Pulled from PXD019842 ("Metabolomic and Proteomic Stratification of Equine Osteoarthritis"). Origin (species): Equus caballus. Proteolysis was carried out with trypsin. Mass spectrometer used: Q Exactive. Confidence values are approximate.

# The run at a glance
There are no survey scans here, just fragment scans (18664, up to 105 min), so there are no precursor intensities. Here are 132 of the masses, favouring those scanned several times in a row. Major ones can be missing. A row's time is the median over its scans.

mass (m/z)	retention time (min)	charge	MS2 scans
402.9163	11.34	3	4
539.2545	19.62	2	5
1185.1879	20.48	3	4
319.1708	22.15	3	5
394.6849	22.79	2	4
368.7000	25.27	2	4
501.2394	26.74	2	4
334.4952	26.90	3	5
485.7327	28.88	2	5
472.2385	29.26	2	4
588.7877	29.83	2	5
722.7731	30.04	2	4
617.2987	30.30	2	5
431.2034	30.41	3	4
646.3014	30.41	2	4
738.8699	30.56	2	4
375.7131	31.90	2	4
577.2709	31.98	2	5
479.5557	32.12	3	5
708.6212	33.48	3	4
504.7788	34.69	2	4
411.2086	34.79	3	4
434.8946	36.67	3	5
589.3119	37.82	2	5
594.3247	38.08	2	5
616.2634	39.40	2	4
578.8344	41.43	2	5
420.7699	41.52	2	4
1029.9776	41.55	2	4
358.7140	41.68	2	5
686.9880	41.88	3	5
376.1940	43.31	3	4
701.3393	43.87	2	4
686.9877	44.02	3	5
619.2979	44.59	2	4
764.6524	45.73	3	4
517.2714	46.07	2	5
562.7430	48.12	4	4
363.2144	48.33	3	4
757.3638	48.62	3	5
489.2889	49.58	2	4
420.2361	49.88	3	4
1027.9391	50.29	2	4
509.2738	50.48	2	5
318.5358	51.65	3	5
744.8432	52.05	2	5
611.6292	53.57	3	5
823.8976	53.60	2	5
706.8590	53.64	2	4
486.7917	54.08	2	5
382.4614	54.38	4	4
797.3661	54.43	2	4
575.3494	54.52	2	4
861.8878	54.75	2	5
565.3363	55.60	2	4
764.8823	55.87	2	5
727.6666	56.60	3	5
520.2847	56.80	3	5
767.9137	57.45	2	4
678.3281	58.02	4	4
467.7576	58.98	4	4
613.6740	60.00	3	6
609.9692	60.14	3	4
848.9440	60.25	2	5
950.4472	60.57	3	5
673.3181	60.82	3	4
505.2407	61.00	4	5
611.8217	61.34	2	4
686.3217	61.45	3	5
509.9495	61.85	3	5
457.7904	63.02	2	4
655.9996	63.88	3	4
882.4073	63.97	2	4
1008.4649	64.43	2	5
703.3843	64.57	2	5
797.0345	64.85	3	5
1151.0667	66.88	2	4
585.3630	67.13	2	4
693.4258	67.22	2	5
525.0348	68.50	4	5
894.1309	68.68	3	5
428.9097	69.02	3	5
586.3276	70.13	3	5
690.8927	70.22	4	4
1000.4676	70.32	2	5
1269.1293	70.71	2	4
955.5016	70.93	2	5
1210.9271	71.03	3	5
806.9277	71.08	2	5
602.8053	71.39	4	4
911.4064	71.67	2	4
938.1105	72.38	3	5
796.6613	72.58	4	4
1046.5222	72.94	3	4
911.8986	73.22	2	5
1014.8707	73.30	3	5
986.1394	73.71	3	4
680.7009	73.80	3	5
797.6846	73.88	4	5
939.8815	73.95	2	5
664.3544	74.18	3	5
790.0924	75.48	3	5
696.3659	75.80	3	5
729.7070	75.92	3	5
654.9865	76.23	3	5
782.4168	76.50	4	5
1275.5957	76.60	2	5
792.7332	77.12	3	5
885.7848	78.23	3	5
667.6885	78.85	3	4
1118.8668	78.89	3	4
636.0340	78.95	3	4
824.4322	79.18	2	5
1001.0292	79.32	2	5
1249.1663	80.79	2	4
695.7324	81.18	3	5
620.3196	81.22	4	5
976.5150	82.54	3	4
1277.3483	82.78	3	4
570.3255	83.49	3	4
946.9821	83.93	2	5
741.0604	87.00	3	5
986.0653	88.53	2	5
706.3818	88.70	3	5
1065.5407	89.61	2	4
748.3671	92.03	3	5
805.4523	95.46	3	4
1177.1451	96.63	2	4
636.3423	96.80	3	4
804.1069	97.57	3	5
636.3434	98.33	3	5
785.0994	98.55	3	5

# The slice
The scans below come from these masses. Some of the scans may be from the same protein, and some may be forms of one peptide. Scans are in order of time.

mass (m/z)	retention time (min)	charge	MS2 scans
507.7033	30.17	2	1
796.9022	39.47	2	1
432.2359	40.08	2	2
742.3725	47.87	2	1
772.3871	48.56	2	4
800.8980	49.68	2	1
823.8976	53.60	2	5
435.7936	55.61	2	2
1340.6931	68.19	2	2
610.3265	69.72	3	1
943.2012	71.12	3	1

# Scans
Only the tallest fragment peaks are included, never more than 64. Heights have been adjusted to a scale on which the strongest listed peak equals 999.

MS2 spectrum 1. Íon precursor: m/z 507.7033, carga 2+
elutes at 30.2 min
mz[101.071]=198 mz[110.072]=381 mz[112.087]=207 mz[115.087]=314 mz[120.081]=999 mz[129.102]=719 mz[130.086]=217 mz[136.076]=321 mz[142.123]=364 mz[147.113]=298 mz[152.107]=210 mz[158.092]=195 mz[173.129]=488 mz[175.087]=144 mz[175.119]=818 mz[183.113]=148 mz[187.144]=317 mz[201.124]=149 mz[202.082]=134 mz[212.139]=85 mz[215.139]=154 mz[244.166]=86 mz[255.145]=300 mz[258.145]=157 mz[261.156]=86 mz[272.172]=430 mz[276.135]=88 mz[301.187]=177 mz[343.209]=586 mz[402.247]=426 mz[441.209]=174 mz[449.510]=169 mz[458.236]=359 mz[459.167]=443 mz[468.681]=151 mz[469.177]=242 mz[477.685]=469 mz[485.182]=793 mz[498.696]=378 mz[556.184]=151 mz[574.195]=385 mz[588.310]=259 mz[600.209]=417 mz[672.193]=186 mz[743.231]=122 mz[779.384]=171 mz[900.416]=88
Peptide call: unknown

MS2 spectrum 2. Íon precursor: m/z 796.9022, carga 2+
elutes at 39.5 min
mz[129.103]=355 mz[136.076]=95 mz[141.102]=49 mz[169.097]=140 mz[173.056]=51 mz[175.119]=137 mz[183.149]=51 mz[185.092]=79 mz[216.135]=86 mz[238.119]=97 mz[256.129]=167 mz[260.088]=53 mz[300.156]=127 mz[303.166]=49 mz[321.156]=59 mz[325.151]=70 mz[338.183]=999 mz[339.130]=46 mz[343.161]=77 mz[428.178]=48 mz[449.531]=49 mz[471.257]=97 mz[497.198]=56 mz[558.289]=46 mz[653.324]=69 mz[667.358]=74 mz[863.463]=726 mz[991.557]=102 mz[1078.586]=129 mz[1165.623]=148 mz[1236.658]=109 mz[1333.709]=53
Peptide call: GDSPASSKPISIDYR
Estimated confidence: almost certain, 99%
From: Fibronectin (FN1, Q28377)
Labelled peaks: 136.076 [Imm-Y]; 141.102 [PA-CO internal]; 169.097 [PA internal]; 173.056 [b2]; 175.119 [y1]; 185.092 [SP internal]; 216.135 [SK internal]; 238.119 [SPA-H2O internal]; 256.129 [SPA internal]; 260.088 [b3]; 303.166 [SSK internal]; 321.156 [y2-NH3]; 338.183 [y2]; 339.130 [b4-H2O]; 343.161 [SPAS internal]; 428.178 [b5]; 471.257 [PASSK internal]; 497.198 [b6-H2O]; 653.324 [y5]; 667.358 [y12²⁺]; 863.463 [y7]; 991.557 [y8]; 1078.586 [y9]; 1165.623 [y10]; 1236.658 [y11]; 1333.709 [y12]

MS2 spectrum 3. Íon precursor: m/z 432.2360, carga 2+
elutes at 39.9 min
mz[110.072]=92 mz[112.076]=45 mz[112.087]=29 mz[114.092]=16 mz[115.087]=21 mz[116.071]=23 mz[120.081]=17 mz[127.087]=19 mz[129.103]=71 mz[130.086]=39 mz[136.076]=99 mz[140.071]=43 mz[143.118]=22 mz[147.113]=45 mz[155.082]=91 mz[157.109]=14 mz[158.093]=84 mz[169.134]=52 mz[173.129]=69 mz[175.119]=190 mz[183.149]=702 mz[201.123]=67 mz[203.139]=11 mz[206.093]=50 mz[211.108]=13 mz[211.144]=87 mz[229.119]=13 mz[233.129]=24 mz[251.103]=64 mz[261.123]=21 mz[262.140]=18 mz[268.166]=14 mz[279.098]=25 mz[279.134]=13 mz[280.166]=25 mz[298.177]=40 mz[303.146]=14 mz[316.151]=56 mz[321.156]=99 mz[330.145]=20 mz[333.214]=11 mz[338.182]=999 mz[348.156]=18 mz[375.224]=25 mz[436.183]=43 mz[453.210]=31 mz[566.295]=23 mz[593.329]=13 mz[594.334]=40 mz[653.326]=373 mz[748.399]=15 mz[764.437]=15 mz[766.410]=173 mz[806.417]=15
Relative to scan 2, the neutral mass is about 729.33 Da lighter. The peaks in common include scan 2's y1, y2 and y5.
Peptide call: PISIDYR
Estimated confidence: almost certain, 99%
From: Fibronectin (FN1, Q28377)
Labelled peaks: 112.087 [Imm-R-NH3]; 136.076 [Imm-Y]; 157.109 [y1-H2O]; 158.093 [y1-NH3]; 173.129 [IS-CO internal]; 175.119 [y1]; 183.149 [a2]; 201.123 [IS internal]; 211.144 [b2]; 229.119 [ID internal]; 251.103 [DY-CO internal]; 279.098 [DY internal]; 280.166 [b3-H2O]; 298.177 [b3]; 316.151 [SID internal]; 321.156 [y2-NH3]; 338.182 [y2]; 436.183 [y3-NH3]; 453.210 [y3]; 566.295 [y4]; 653.326 [y5]; 748.399 [y6-H2O]; 766.410 [y6]

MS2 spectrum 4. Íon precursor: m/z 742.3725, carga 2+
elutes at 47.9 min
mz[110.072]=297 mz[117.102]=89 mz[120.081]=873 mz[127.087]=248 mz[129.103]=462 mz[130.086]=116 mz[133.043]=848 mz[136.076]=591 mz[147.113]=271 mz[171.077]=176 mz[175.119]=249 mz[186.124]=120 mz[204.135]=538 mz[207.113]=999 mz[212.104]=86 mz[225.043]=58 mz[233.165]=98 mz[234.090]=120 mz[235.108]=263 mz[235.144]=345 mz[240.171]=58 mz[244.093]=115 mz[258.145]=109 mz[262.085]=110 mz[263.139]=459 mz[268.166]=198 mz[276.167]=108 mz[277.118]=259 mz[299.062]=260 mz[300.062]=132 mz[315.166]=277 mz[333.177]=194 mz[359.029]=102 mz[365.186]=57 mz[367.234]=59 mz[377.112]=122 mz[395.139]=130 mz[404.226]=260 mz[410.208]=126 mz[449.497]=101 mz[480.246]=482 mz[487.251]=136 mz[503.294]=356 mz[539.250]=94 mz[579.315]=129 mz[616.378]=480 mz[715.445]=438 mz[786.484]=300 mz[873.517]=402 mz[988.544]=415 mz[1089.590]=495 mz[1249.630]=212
Peptide call: SFC(cam)TDSAVLVQTR
Estimated confidence: highly likely, 90%
From: Fibronectin (FN1, Q28377)
Labelled peaks: 120.081 [Imm-F]; 133.043 [Imm-C(cam)]; 175.119 [y1]; 207.113 [a2]; 234.090 [C(cam)T-CO internal]; 235.108 [b2]; 258.145 [SAV internal]; 262.085 [C(cam)T internal]; 276.167 [y2]; 377.112 [C(cam)TD internal]; 395.139 [b3]; 404.226 [y3]; 503.294 [y4]; 616.378 [y5]; 715.445 [y6]; 786.484 [y7]; 873.517 [y8]; 988.544 [y9]; 1089.590 [y10]; 1249.630 [y11]

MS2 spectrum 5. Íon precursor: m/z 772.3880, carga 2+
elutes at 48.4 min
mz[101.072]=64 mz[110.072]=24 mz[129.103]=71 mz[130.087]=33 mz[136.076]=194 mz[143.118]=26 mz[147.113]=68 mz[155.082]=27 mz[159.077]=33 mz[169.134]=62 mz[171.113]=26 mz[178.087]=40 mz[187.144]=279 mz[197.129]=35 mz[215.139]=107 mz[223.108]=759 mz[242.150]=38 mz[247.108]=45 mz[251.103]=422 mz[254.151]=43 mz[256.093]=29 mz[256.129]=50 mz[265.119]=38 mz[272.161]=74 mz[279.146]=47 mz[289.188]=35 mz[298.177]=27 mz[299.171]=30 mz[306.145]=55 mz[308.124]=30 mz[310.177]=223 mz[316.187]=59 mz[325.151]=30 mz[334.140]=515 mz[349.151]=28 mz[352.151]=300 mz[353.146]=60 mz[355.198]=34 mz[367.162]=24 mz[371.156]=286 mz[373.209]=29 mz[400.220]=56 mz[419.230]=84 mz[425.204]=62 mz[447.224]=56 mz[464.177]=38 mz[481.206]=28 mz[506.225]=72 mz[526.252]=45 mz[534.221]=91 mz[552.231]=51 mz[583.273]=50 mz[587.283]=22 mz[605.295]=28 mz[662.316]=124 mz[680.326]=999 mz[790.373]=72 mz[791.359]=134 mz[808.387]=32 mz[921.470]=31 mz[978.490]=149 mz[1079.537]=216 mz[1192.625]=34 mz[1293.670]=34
Peptide call: SYTITGLQPGTDYK
Estimated confidence: almost certain, 99%
From: Fibronectin (FN1, Q28377)
Labelled peaks: 101.072 [Imm-Q]; 129.103 [y1-H2O]; 130.087 [y1-NH3]; 136.076 [Imm-Y]; 143.118 [GL-CO internal]; 147.113 [y1]; 155.082 [PG internal]; 159.077 [TG internal]; 171.113 [GL internal]; 187.144 [TI-CO internal]; 197.129 [TI-H2O internal]; 215.139 [TI internal]; 223.108 [a2]; 242.150 [LQ internal]; 247.108 [YT-H2O internal]; 251.103 [b2]; 254.151 [ITG-H2O internal]; 256.129 [PGT internal]; 265.119 [YT internal]; 272.161 [ITG internal]; 298.177 [TIT-H2O internal]; 299.171 [GLQ internal]; 310.177 [y2]; 316.187 [TIT internal]; 334.140 [b3-H2O]; 352.151 [b3]; 371.156 [PGTD internal]; 373.209 [TITG internal]; 400.220 [TGLQ internal]; 425.204 [y3]; 447.224 [b4-H2O]; 526.252 [y4]; 534.221 [PGTDY internal]; 583.273 [y5]; 605.295 [b6-H2O]; 662.316 [y6-H2O]; 680.326 [y6]; 790.373 [y7-H2O]; 791.359 [y7-NH3]; 808.387 [y7]; 921.470 [y8]; 978.490 [y9]; 1079.537 [y10]; 1192.625 [y11]; 1293.670 [y12]

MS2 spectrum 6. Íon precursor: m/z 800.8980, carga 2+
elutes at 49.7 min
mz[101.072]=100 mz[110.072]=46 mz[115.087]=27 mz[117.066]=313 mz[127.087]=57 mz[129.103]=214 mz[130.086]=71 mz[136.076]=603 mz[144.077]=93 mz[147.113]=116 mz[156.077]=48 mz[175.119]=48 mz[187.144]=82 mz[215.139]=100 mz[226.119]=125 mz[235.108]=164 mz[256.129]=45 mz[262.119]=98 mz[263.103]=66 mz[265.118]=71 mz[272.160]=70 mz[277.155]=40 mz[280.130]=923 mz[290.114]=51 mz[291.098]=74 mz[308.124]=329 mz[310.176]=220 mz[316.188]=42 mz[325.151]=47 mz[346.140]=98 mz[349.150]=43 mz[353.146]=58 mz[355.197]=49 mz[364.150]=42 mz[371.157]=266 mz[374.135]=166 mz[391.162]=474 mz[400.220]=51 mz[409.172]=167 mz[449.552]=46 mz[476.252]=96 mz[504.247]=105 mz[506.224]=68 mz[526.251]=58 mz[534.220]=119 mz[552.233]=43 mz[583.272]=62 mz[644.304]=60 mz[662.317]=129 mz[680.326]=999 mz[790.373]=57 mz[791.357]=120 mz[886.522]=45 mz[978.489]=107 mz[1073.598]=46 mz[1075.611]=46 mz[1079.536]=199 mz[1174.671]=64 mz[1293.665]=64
Relative to scan 5, this peptide measures about 57.02 Da heavier. The peaks in common include that scan's y1, y2, y4, y5, y9, y10 and y12. Moved by the same mass: that scan's b2 to 308.124, b3 to 409.172.
Peptide call: (cam)-SYTITGLQPGTDYK
Estimated confidence: more likely than not, 70%
From: Fibronectin (FN1, Q28377), if the peptide is right
Labelled peaks: 101.072 [Imm-Q]; 117.066 [a1]; 129.103 [y1-H2O]; 130.086 [y1-NH3]; 136.076 [Imm-Y]; 147.113 [y1]; 187.144 [TI-CO internal]; 215.139 [TI internal]; 226.119 [QP internal]; 256.129 [PGT internal]; 265.118 [YT internal]; 272.160 [ITG internal]; 280.130 [a2]; 290.114 [b2-H2O]; 308.124 [b2]; 310.176 [y2]; 316.188 [TIT internal]; 371.157 [PGTD internal]; 391.162 [b3-H2O]; 400.220 [TGLQ internal]; 409.172 [b3]; 504.247 [b4-H2O]; 526.251 [y4]; 534.220 [PGTDY internal]; 583.272 [y5]; 662.317 [b6-H2O]; 680.326 [b6]; 790.373 [y7-H2O]; 791.357 [y7-NH3]; 978.489 [y9]; 1079.536 [y10]; 1293.665 [y12]

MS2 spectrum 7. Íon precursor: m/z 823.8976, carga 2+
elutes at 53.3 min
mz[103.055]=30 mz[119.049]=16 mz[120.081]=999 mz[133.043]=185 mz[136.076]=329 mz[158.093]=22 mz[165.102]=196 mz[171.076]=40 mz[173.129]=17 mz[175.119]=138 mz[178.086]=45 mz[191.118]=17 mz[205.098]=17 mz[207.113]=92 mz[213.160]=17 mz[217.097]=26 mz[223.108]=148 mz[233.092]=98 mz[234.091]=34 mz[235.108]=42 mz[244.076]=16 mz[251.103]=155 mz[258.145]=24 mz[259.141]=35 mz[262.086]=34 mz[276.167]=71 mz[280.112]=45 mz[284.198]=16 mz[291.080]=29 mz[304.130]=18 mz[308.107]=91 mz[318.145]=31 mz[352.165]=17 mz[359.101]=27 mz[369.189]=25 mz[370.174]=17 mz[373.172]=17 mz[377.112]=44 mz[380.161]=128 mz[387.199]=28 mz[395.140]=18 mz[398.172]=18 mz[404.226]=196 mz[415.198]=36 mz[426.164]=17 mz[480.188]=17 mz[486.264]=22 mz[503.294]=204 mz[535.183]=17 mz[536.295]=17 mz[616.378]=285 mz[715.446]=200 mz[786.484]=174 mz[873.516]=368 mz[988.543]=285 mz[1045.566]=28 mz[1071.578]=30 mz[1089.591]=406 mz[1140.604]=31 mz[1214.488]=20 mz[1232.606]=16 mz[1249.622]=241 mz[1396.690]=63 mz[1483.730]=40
Against scan 4, the neutral mass is about 163.05 Da heavier. The peaks in common include scan 4's y4, y5, y6, y7, y8, y9, y10 and y11.
Peptide call: YSFC(cam)TDSAVLVQTR
Estimated confidence: almost certain, 99%
From: Fibronectin (FN1, Q28377)
Labelled peaks: 120.081 [Imm-F]; 133.043 [Imm-C(cam)]; 136.076 [Imm-Y]; 158.093 [y1-NH3]; 175.119 [y1]; 207.113 [SF-CO internal]; 213.160 [VL internal]; 217.097 [SF-H2O internal]; 223.108 [a2]; 233.092 [b2-H2O]; 234.091 [C(cam)T-CO internal]; 235.108 [SF internal]; 244.076 [C(cam)T-H2O internal]; 251.103 [b2]; 258.145 [SAV internal]; 259.141 [y2-NH3]; 262.086 [C(cam)T internal]; 276.167 [y2]; 280.112 [FC(cam)-CO internal]; 284.198 [AVL internal]; 308.107 [FC(cam) internal]; 359.101 [C(cam)TD-H2O internal]; 370.174 [a3]; 373.172 [DSAV internal]; 377.112 [C(cam)TD internal]; 380.161 [b3-H2O]; 387.199 [y3-NH3]; 395.140 [SFC(cam) internal]; 398.172 [b3]; 404.226 [y3]; 486.264 [y4-NH3]; 503.294 [y4]; 536.295 [y10-H2O²⁺]; 616.378 [y5]; 715.446 [y6]; 786.484 [y7]; 873.516 [y8]; 988.543 [y9]; 1071.578 [y10-H2O]; 1089.591 [y10]; 1232.606 [y11-NH3]; 1249.622 [y11]; 1396.690 [y12]; 1483.730 [y13]

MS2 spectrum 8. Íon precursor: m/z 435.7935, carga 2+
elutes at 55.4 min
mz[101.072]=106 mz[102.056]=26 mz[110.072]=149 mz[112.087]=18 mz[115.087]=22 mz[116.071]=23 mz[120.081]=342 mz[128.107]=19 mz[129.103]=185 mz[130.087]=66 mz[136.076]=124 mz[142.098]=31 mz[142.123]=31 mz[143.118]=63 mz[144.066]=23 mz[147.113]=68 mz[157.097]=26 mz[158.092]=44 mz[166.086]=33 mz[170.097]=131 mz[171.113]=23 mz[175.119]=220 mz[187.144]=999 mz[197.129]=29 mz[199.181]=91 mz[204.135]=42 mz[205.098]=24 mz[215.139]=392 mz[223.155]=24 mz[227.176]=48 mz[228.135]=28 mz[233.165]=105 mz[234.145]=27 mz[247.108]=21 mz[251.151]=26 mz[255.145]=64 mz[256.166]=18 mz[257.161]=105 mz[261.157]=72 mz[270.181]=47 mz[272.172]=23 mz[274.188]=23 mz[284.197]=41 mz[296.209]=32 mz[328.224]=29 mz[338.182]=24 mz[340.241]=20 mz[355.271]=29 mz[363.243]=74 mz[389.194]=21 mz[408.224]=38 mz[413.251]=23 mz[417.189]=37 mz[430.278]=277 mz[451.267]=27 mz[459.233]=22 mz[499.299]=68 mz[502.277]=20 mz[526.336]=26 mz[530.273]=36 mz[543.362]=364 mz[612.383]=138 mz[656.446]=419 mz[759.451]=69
Peptide call: LTLLLAAR
Estimated confidence: highly likely, 95%
From: Insulin-like growth factor-binding protein 6 (IGFBP6, A0A9L0RQ35)
Labelled peaks: 112.087 [Imm-R-NH3]; 158.092 [y1-NH3]; 175.119 [y1]; 187.144 [a2]; 197.129 [b2-H2O]; 199.181 [LL-CO internal]; 215.139 [b2]; 227.176 [LL internal]; 256.166 [LAA internal]; 328.224 [b3]; 413.251 [y4-NH3]; 430.278 [y4]; 526.336 [y5-NH3]; 543.362 [y5]; 656.446 [y6]

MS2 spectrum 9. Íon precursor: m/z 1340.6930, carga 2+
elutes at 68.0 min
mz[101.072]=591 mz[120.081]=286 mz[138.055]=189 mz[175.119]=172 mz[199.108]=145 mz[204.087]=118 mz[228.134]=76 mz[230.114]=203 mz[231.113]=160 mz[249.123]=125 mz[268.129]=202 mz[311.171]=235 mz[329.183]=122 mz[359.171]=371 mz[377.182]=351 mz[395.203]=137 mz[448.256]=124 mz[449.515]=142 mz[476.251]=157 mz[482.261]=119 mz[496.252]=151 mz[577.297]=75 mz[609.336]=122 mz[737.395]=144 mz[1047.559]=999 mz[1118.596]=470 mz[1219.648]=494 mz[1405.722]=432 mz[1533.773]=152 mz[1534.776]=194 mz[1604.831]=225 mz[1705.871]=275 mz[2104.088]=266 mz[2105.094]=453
Peptide call: FTQVTPTSLTAQWTAPNVQLTGYR
Estimated confidence: almost certain, 99%
From: Fibronectin (FN1, Q28377)
Labelled peaks: 101.072 [Imm-Q]; 120.081 [Imm-F]; 175.119 [y1]; 199.108 [TP internal]; 228.134 [QV internal]; 230.114 [TQ internal]; 231.113 [b2-H2O]; 249.123 [b2]; 311.171 [PNV internal]; 329.183 [TQV internal]; 359.171 [b3-H2O]; 377.182 [b3]; 395.203 [y3]; 448.256 [a4]; 476.251 [b4]; 496.252 [y4]; 577.297 [b5]; 609.336 [y5]; 737.395 [y6]; 1047.559 [y9]; 1118.596 [y10]; 1219.648 [y11]; 1405.722 [y12]; 1533.773 [y13]; 1534.776 [y13 M+1]; 1604.831 [y14]; 1705.871 [y15]; 2104.088 [y19]; 2105.094 [y19 M+1]

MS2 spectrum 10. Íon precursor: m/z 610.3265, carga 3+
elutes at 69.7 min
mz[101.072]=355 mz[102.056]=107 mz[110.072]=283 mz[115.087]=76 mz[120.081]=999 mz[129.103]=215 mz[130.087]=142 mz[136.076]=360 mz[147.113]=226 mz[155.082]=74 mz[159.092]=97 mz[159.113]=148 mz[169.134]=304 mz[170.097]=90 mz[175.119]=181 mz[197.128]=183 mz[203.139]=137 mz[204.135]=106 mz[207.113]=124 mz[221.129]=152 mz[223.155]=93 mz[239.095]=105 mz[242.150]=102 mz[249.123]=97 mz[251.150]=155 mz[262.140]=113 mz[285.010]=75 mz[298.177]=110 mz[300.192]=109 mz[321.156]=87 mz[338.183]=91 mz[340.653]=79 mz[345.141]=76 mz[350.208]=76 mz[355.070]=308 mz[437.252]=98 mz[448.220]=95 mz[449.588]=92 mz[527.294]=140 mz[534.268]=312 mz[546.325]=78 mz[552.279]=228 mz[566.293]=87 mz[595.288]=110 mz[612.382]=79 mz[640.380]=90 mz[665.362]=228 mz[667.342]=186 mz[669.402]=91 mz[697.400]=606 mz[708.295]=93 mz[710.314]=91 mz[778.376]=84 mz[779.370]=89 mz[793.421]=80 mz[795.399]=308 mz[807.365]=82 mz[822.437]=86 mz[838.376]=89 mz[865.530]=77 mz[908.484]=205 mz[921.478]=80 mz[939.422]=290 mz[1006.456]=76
Peptide call: HLDSVLQQLQTEVYR
Estimated confidence: almost certain, 99%
From: Insulin-like growth factor-binding protein 6 (IGFBP6, A0A9L0RQ35)
Labelled peaks: 101.072 [Imm-Q]; 102.056 [Imm-E]; 110.072 [Imm-H]; 136.076 [Imm-Y]; 175.119 [y1]; 223.155 [a2]; 251.150 [b2]; 300.192 [SVL internal]; 321.156 [y2-NH3]; 338.183 [y2]; 437.252 [y3]; 534.268 [b5-H2O]; 552.279 [b5]; 566.293 [y4]; 665.362 [b6]; 667.342 [y5]; 778.376 [y6-NH3]; 793.421 [b7]; 795.399 [y6]; 908.484 [y7]; 921.478 [b8]
Looks chimeric with: LREQLGPVTQDFWDK [z=3] - 147.113 [y1]; 262.140 [y2]; 448.220 [y3]; 527.294 [b4]; 595.288 [y4]; 640.380 [b5]; 697.400 [b6]; 710.314 [y5]; 838.376 [y6]; 939.422 [y7]

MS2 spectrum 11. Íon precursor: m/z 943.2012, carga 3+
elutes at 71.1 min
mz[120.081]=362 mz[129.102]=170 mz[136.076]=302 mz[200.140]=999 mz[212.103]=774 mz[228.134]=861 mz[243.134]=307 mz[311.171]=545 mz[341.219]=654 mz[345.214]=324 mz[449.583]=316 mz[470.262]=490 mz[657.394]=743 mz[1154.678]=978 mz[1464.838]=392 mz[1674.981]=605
Peptide call: NLLEISGPETVPLPNVPSISLPSKPTK
Estimated confidence: highly likely, 90%
From: Charged multivesicular body protein 4B (CHMP4B, F6V2B6)
Labelled peaks: 129.102 [y1-H2O]; 200.140 [a2]; 212.103 [PN internal]; 228.134 [b2]; 243.134 [LE internal]; 311.171 [PNV internal]; 341.219 [b3]; 345.214 [y3]; 470.262 [b4]; 657.394 [y6]; 1154.678 [y11]; 1464.838 [y14]; 1674.981 [y16]

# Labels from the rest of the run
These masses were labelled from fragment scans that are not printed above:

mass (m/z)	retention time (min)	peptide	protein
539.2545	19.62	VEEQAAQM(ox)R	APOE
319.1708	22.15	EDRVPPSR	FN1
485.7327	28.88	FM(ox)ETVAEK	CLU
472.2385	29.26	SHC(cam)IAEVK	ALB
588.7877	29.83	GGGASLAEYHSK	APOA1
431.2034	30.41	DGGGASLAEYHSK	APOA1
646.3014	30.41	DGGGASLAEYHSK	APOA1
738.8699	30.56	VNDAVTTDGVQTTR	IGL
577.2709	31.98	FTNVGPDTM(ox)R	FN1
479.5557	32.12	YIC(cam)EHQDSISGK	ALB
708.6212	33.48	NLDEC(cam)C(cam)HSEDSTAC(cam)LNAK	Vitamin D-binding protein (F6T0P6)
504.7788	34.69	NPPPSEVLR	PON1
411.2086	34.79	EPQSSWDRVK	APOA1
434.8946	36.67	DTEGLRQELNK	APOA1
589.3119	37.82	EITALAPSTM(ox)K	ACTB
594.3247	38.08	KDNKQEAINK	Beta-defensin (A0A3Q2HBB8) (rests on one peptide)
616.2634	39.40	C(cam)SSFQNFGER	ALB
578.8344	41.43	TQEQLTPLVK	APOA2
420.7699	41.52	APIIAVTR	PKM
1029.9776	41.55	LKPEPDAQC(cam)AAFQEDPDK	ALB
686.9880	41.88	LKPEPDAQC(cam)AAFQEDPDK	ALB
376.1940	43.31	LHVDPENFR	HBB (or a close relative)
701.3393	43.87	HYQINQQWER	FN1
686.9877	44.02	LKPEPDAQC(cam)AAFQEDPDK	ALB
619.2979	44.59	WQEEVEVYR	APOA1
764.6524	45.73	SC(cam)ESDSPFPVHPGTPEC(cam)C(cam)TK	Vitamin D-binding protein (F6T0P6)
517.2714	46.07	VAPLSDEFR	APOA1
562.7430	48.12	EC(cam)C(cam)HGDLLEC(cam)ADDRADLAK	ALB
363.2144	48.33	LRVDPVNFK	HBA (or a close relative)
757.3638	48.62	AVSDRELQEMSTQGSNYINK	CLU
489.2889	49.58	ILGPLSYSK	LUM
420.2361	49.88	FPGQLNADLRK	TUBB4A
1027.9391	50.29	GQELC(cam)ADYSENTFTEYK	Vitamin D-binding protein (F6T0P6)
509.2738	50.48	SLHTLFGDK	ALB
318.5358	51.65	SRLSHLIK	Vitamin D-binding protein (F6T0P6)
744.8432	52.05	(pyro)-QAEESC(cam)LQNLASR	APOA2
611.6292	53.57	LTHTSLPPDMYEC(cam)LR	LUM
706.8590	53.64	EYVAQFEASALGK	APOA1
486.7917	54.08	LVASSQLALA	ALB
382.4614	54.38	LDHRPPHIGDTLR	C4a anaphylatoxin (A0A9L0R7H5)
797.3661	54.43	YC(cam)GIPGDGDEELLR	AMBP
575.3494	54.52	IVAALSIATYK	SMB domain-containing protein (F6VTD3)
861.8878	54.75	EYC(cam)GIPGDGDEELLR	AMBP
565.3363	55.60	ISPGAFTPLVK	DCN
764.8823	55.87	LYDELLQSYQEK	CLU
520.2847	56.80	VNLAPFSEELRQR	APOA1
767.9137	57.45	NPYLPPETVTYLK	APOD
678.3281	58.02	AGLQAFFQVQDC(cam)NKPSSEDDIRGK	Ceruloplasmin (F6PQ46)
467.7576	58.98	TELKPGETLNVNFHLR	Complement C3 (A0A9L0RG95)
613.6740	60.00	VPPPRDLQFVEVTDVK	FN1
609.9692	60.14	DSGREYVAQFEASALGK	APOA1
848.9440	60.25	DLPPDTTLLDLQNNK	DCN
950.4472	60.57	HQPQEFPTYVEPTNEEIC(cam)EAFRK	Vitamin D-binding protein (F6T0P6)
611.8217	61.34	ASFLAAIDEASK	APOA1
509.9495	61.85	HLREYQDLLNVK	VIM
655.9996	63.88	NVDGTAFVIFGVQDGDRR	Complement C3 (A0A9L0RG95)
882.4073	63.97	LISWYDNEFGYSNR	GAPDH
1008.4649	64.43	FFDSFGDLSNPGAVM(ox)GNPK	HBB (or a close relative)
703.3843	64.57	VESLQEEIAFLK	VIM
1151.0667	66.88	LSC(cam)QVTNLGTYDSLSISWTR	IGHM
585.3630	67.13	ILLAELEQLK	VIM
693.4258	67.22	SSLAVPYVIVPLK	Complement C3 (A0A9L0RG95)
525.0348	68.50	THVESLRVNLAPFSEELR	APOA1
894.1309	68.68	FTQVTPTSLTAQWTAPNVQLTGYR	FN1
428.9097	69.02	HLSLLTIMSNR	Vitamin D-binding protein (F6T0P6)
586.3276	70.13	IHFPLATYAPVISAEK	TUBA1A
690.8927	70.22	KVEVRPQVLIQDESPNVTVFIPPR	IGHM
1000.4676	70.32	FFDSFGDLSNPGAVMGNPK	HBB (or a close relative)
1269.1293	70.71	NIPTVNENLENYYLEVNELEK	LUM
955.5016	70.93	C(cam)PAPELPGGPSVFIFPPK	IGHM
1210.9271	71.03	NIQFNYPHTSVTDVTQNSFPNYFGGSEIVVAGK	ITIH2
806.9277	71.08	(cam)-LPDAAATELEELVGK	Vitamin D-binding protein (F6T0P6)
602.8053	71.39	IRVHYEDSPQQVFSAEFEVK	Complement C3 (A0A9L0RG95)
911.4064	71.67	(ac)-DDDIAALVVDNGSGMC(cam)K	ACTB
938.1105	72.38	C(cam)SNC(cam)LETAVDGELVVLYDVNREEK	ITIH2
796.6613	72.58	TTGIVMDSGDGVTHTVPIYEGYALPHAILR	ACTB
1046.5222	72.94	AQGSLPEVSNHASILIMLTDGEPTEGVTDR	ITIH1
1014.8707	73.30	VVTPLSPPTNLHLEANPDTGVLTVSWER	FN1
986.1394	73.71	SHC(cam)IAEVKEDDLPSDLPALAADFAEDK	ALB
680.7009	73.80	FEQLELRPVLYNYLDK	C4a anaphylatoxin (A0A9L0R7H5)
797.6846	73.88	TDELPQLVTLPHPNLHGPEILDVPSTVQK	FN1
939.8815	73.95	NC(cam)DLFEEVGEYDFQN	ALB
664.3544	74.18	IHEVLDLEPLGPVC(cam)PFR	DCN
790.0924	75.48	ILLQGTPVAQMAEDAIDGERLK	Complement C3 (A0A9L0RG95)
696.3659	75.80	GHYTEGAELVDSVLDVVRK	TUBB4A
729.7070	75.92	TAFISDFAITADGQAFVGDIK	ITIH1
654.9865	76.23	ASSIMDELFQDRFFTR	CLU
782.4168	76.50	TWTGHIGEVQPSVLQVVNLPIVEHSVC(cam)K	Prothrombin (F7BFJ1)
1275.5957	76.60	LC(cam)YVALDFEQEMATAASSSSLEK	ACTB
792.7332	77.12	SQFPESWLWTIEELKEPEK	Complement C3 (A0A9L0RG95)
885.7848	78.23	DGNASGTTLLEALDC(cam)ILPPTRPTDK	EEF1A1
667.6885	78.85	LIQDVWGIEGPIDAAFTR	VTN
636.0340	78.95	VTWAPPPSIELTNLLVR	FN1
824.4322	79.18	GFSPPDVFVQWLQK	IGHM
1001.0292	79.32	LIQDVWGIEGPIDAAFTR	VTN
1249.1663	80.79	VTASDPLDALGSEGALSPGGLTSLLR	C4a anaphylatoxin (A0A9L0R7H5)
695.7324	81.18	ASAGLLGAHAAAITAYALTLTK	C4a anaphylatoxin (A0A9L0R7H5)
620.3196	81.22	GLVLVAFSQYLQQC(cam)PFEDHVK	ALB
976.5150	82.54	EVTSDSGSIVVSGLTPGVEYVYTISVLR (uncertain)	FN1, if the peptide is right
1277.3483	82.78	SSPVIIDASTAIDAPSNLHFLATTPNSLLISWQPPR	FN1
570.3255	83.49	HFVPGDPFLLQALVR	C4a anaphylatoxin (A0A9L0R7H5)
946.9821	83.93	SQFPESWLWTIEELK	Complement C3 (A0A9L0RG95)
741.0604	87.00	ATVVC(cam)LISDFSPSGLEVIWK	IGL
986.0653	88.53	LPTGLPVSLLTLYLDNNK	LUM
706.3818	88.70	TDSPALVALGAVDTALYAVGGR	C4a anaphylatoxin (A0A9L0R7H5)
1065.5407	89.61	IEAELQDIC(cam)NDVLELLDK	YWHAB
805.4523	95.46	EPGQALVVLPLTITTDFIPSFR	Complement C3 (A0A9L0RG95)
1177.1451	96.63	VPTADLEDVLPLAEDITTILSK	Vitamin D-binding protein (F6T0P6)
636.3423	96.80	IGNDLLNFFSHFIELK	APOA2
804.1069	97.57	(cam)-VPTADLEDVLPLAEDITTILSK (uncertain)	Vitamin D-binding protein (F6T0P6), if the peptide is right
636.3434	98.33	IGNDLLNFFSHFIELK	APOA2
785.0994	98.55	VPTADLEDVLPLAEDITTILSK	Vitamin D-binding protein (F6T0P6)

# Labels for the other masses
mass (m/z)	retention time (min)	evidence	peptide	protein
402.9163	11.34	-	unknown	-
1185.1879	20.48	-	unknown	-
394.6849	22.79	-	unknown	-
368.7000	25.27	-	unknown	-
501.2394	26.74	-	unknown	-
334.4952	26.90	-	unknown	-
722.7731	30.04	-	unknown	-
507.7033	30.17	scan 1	unknown	-
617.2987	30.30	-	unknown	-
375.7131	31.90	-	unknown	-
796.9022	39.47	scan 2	GDSPASSKPISIDYR	FN1
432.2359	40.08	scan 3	PISIDYR	FN1
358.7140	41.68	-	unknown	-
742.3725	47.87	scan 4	SFC(cam)TDSAVLVQTR	FN1
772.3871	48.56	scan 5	SYTITGLQPGTDYK	FN1
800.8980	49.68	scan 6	(cam)-SYTITGLQPGTDYK (uncertain)	FN1, if the peptide is right
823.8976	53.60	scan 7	YSFC(cam)TDSAVLVQTR	FN1
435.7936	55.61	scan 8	LTLLLAAR	IGFBP6
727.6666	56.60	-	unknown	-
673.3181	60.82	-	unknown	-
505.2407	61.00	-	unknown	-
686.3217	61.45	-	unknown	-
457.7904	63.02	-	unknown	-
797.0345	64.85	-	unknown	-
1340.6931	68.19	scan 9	FTQVTPTSLTAQWTAPNVQLTGYR	FN1
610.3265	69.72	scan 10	HLDSVLQQLQTEVYR	IGFBP6
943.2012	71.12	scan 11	NLLEISGPETVPLPNVPSISLPSKPTK	CHMP4B
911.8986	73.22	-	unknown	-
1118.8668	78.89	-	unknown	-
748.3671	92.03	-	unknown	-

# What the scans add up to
- Scans 2, 3, 4, 5, 7 and 9: 6 peptides of Fibronectin (FN1, Q28377). These scans cover residues 398-411, 1616-1630, 1821-1844 and 1958-1971 of its 2477 residues. Scan 6 may belong here too.
- Scans 8 and 10: 2 peptides of Insulin-like growth factor-binding protein 6 (IGFBP6, A0A9L0RQ35). These scans cover residues 43-50 and 193-207 of its 267 residues.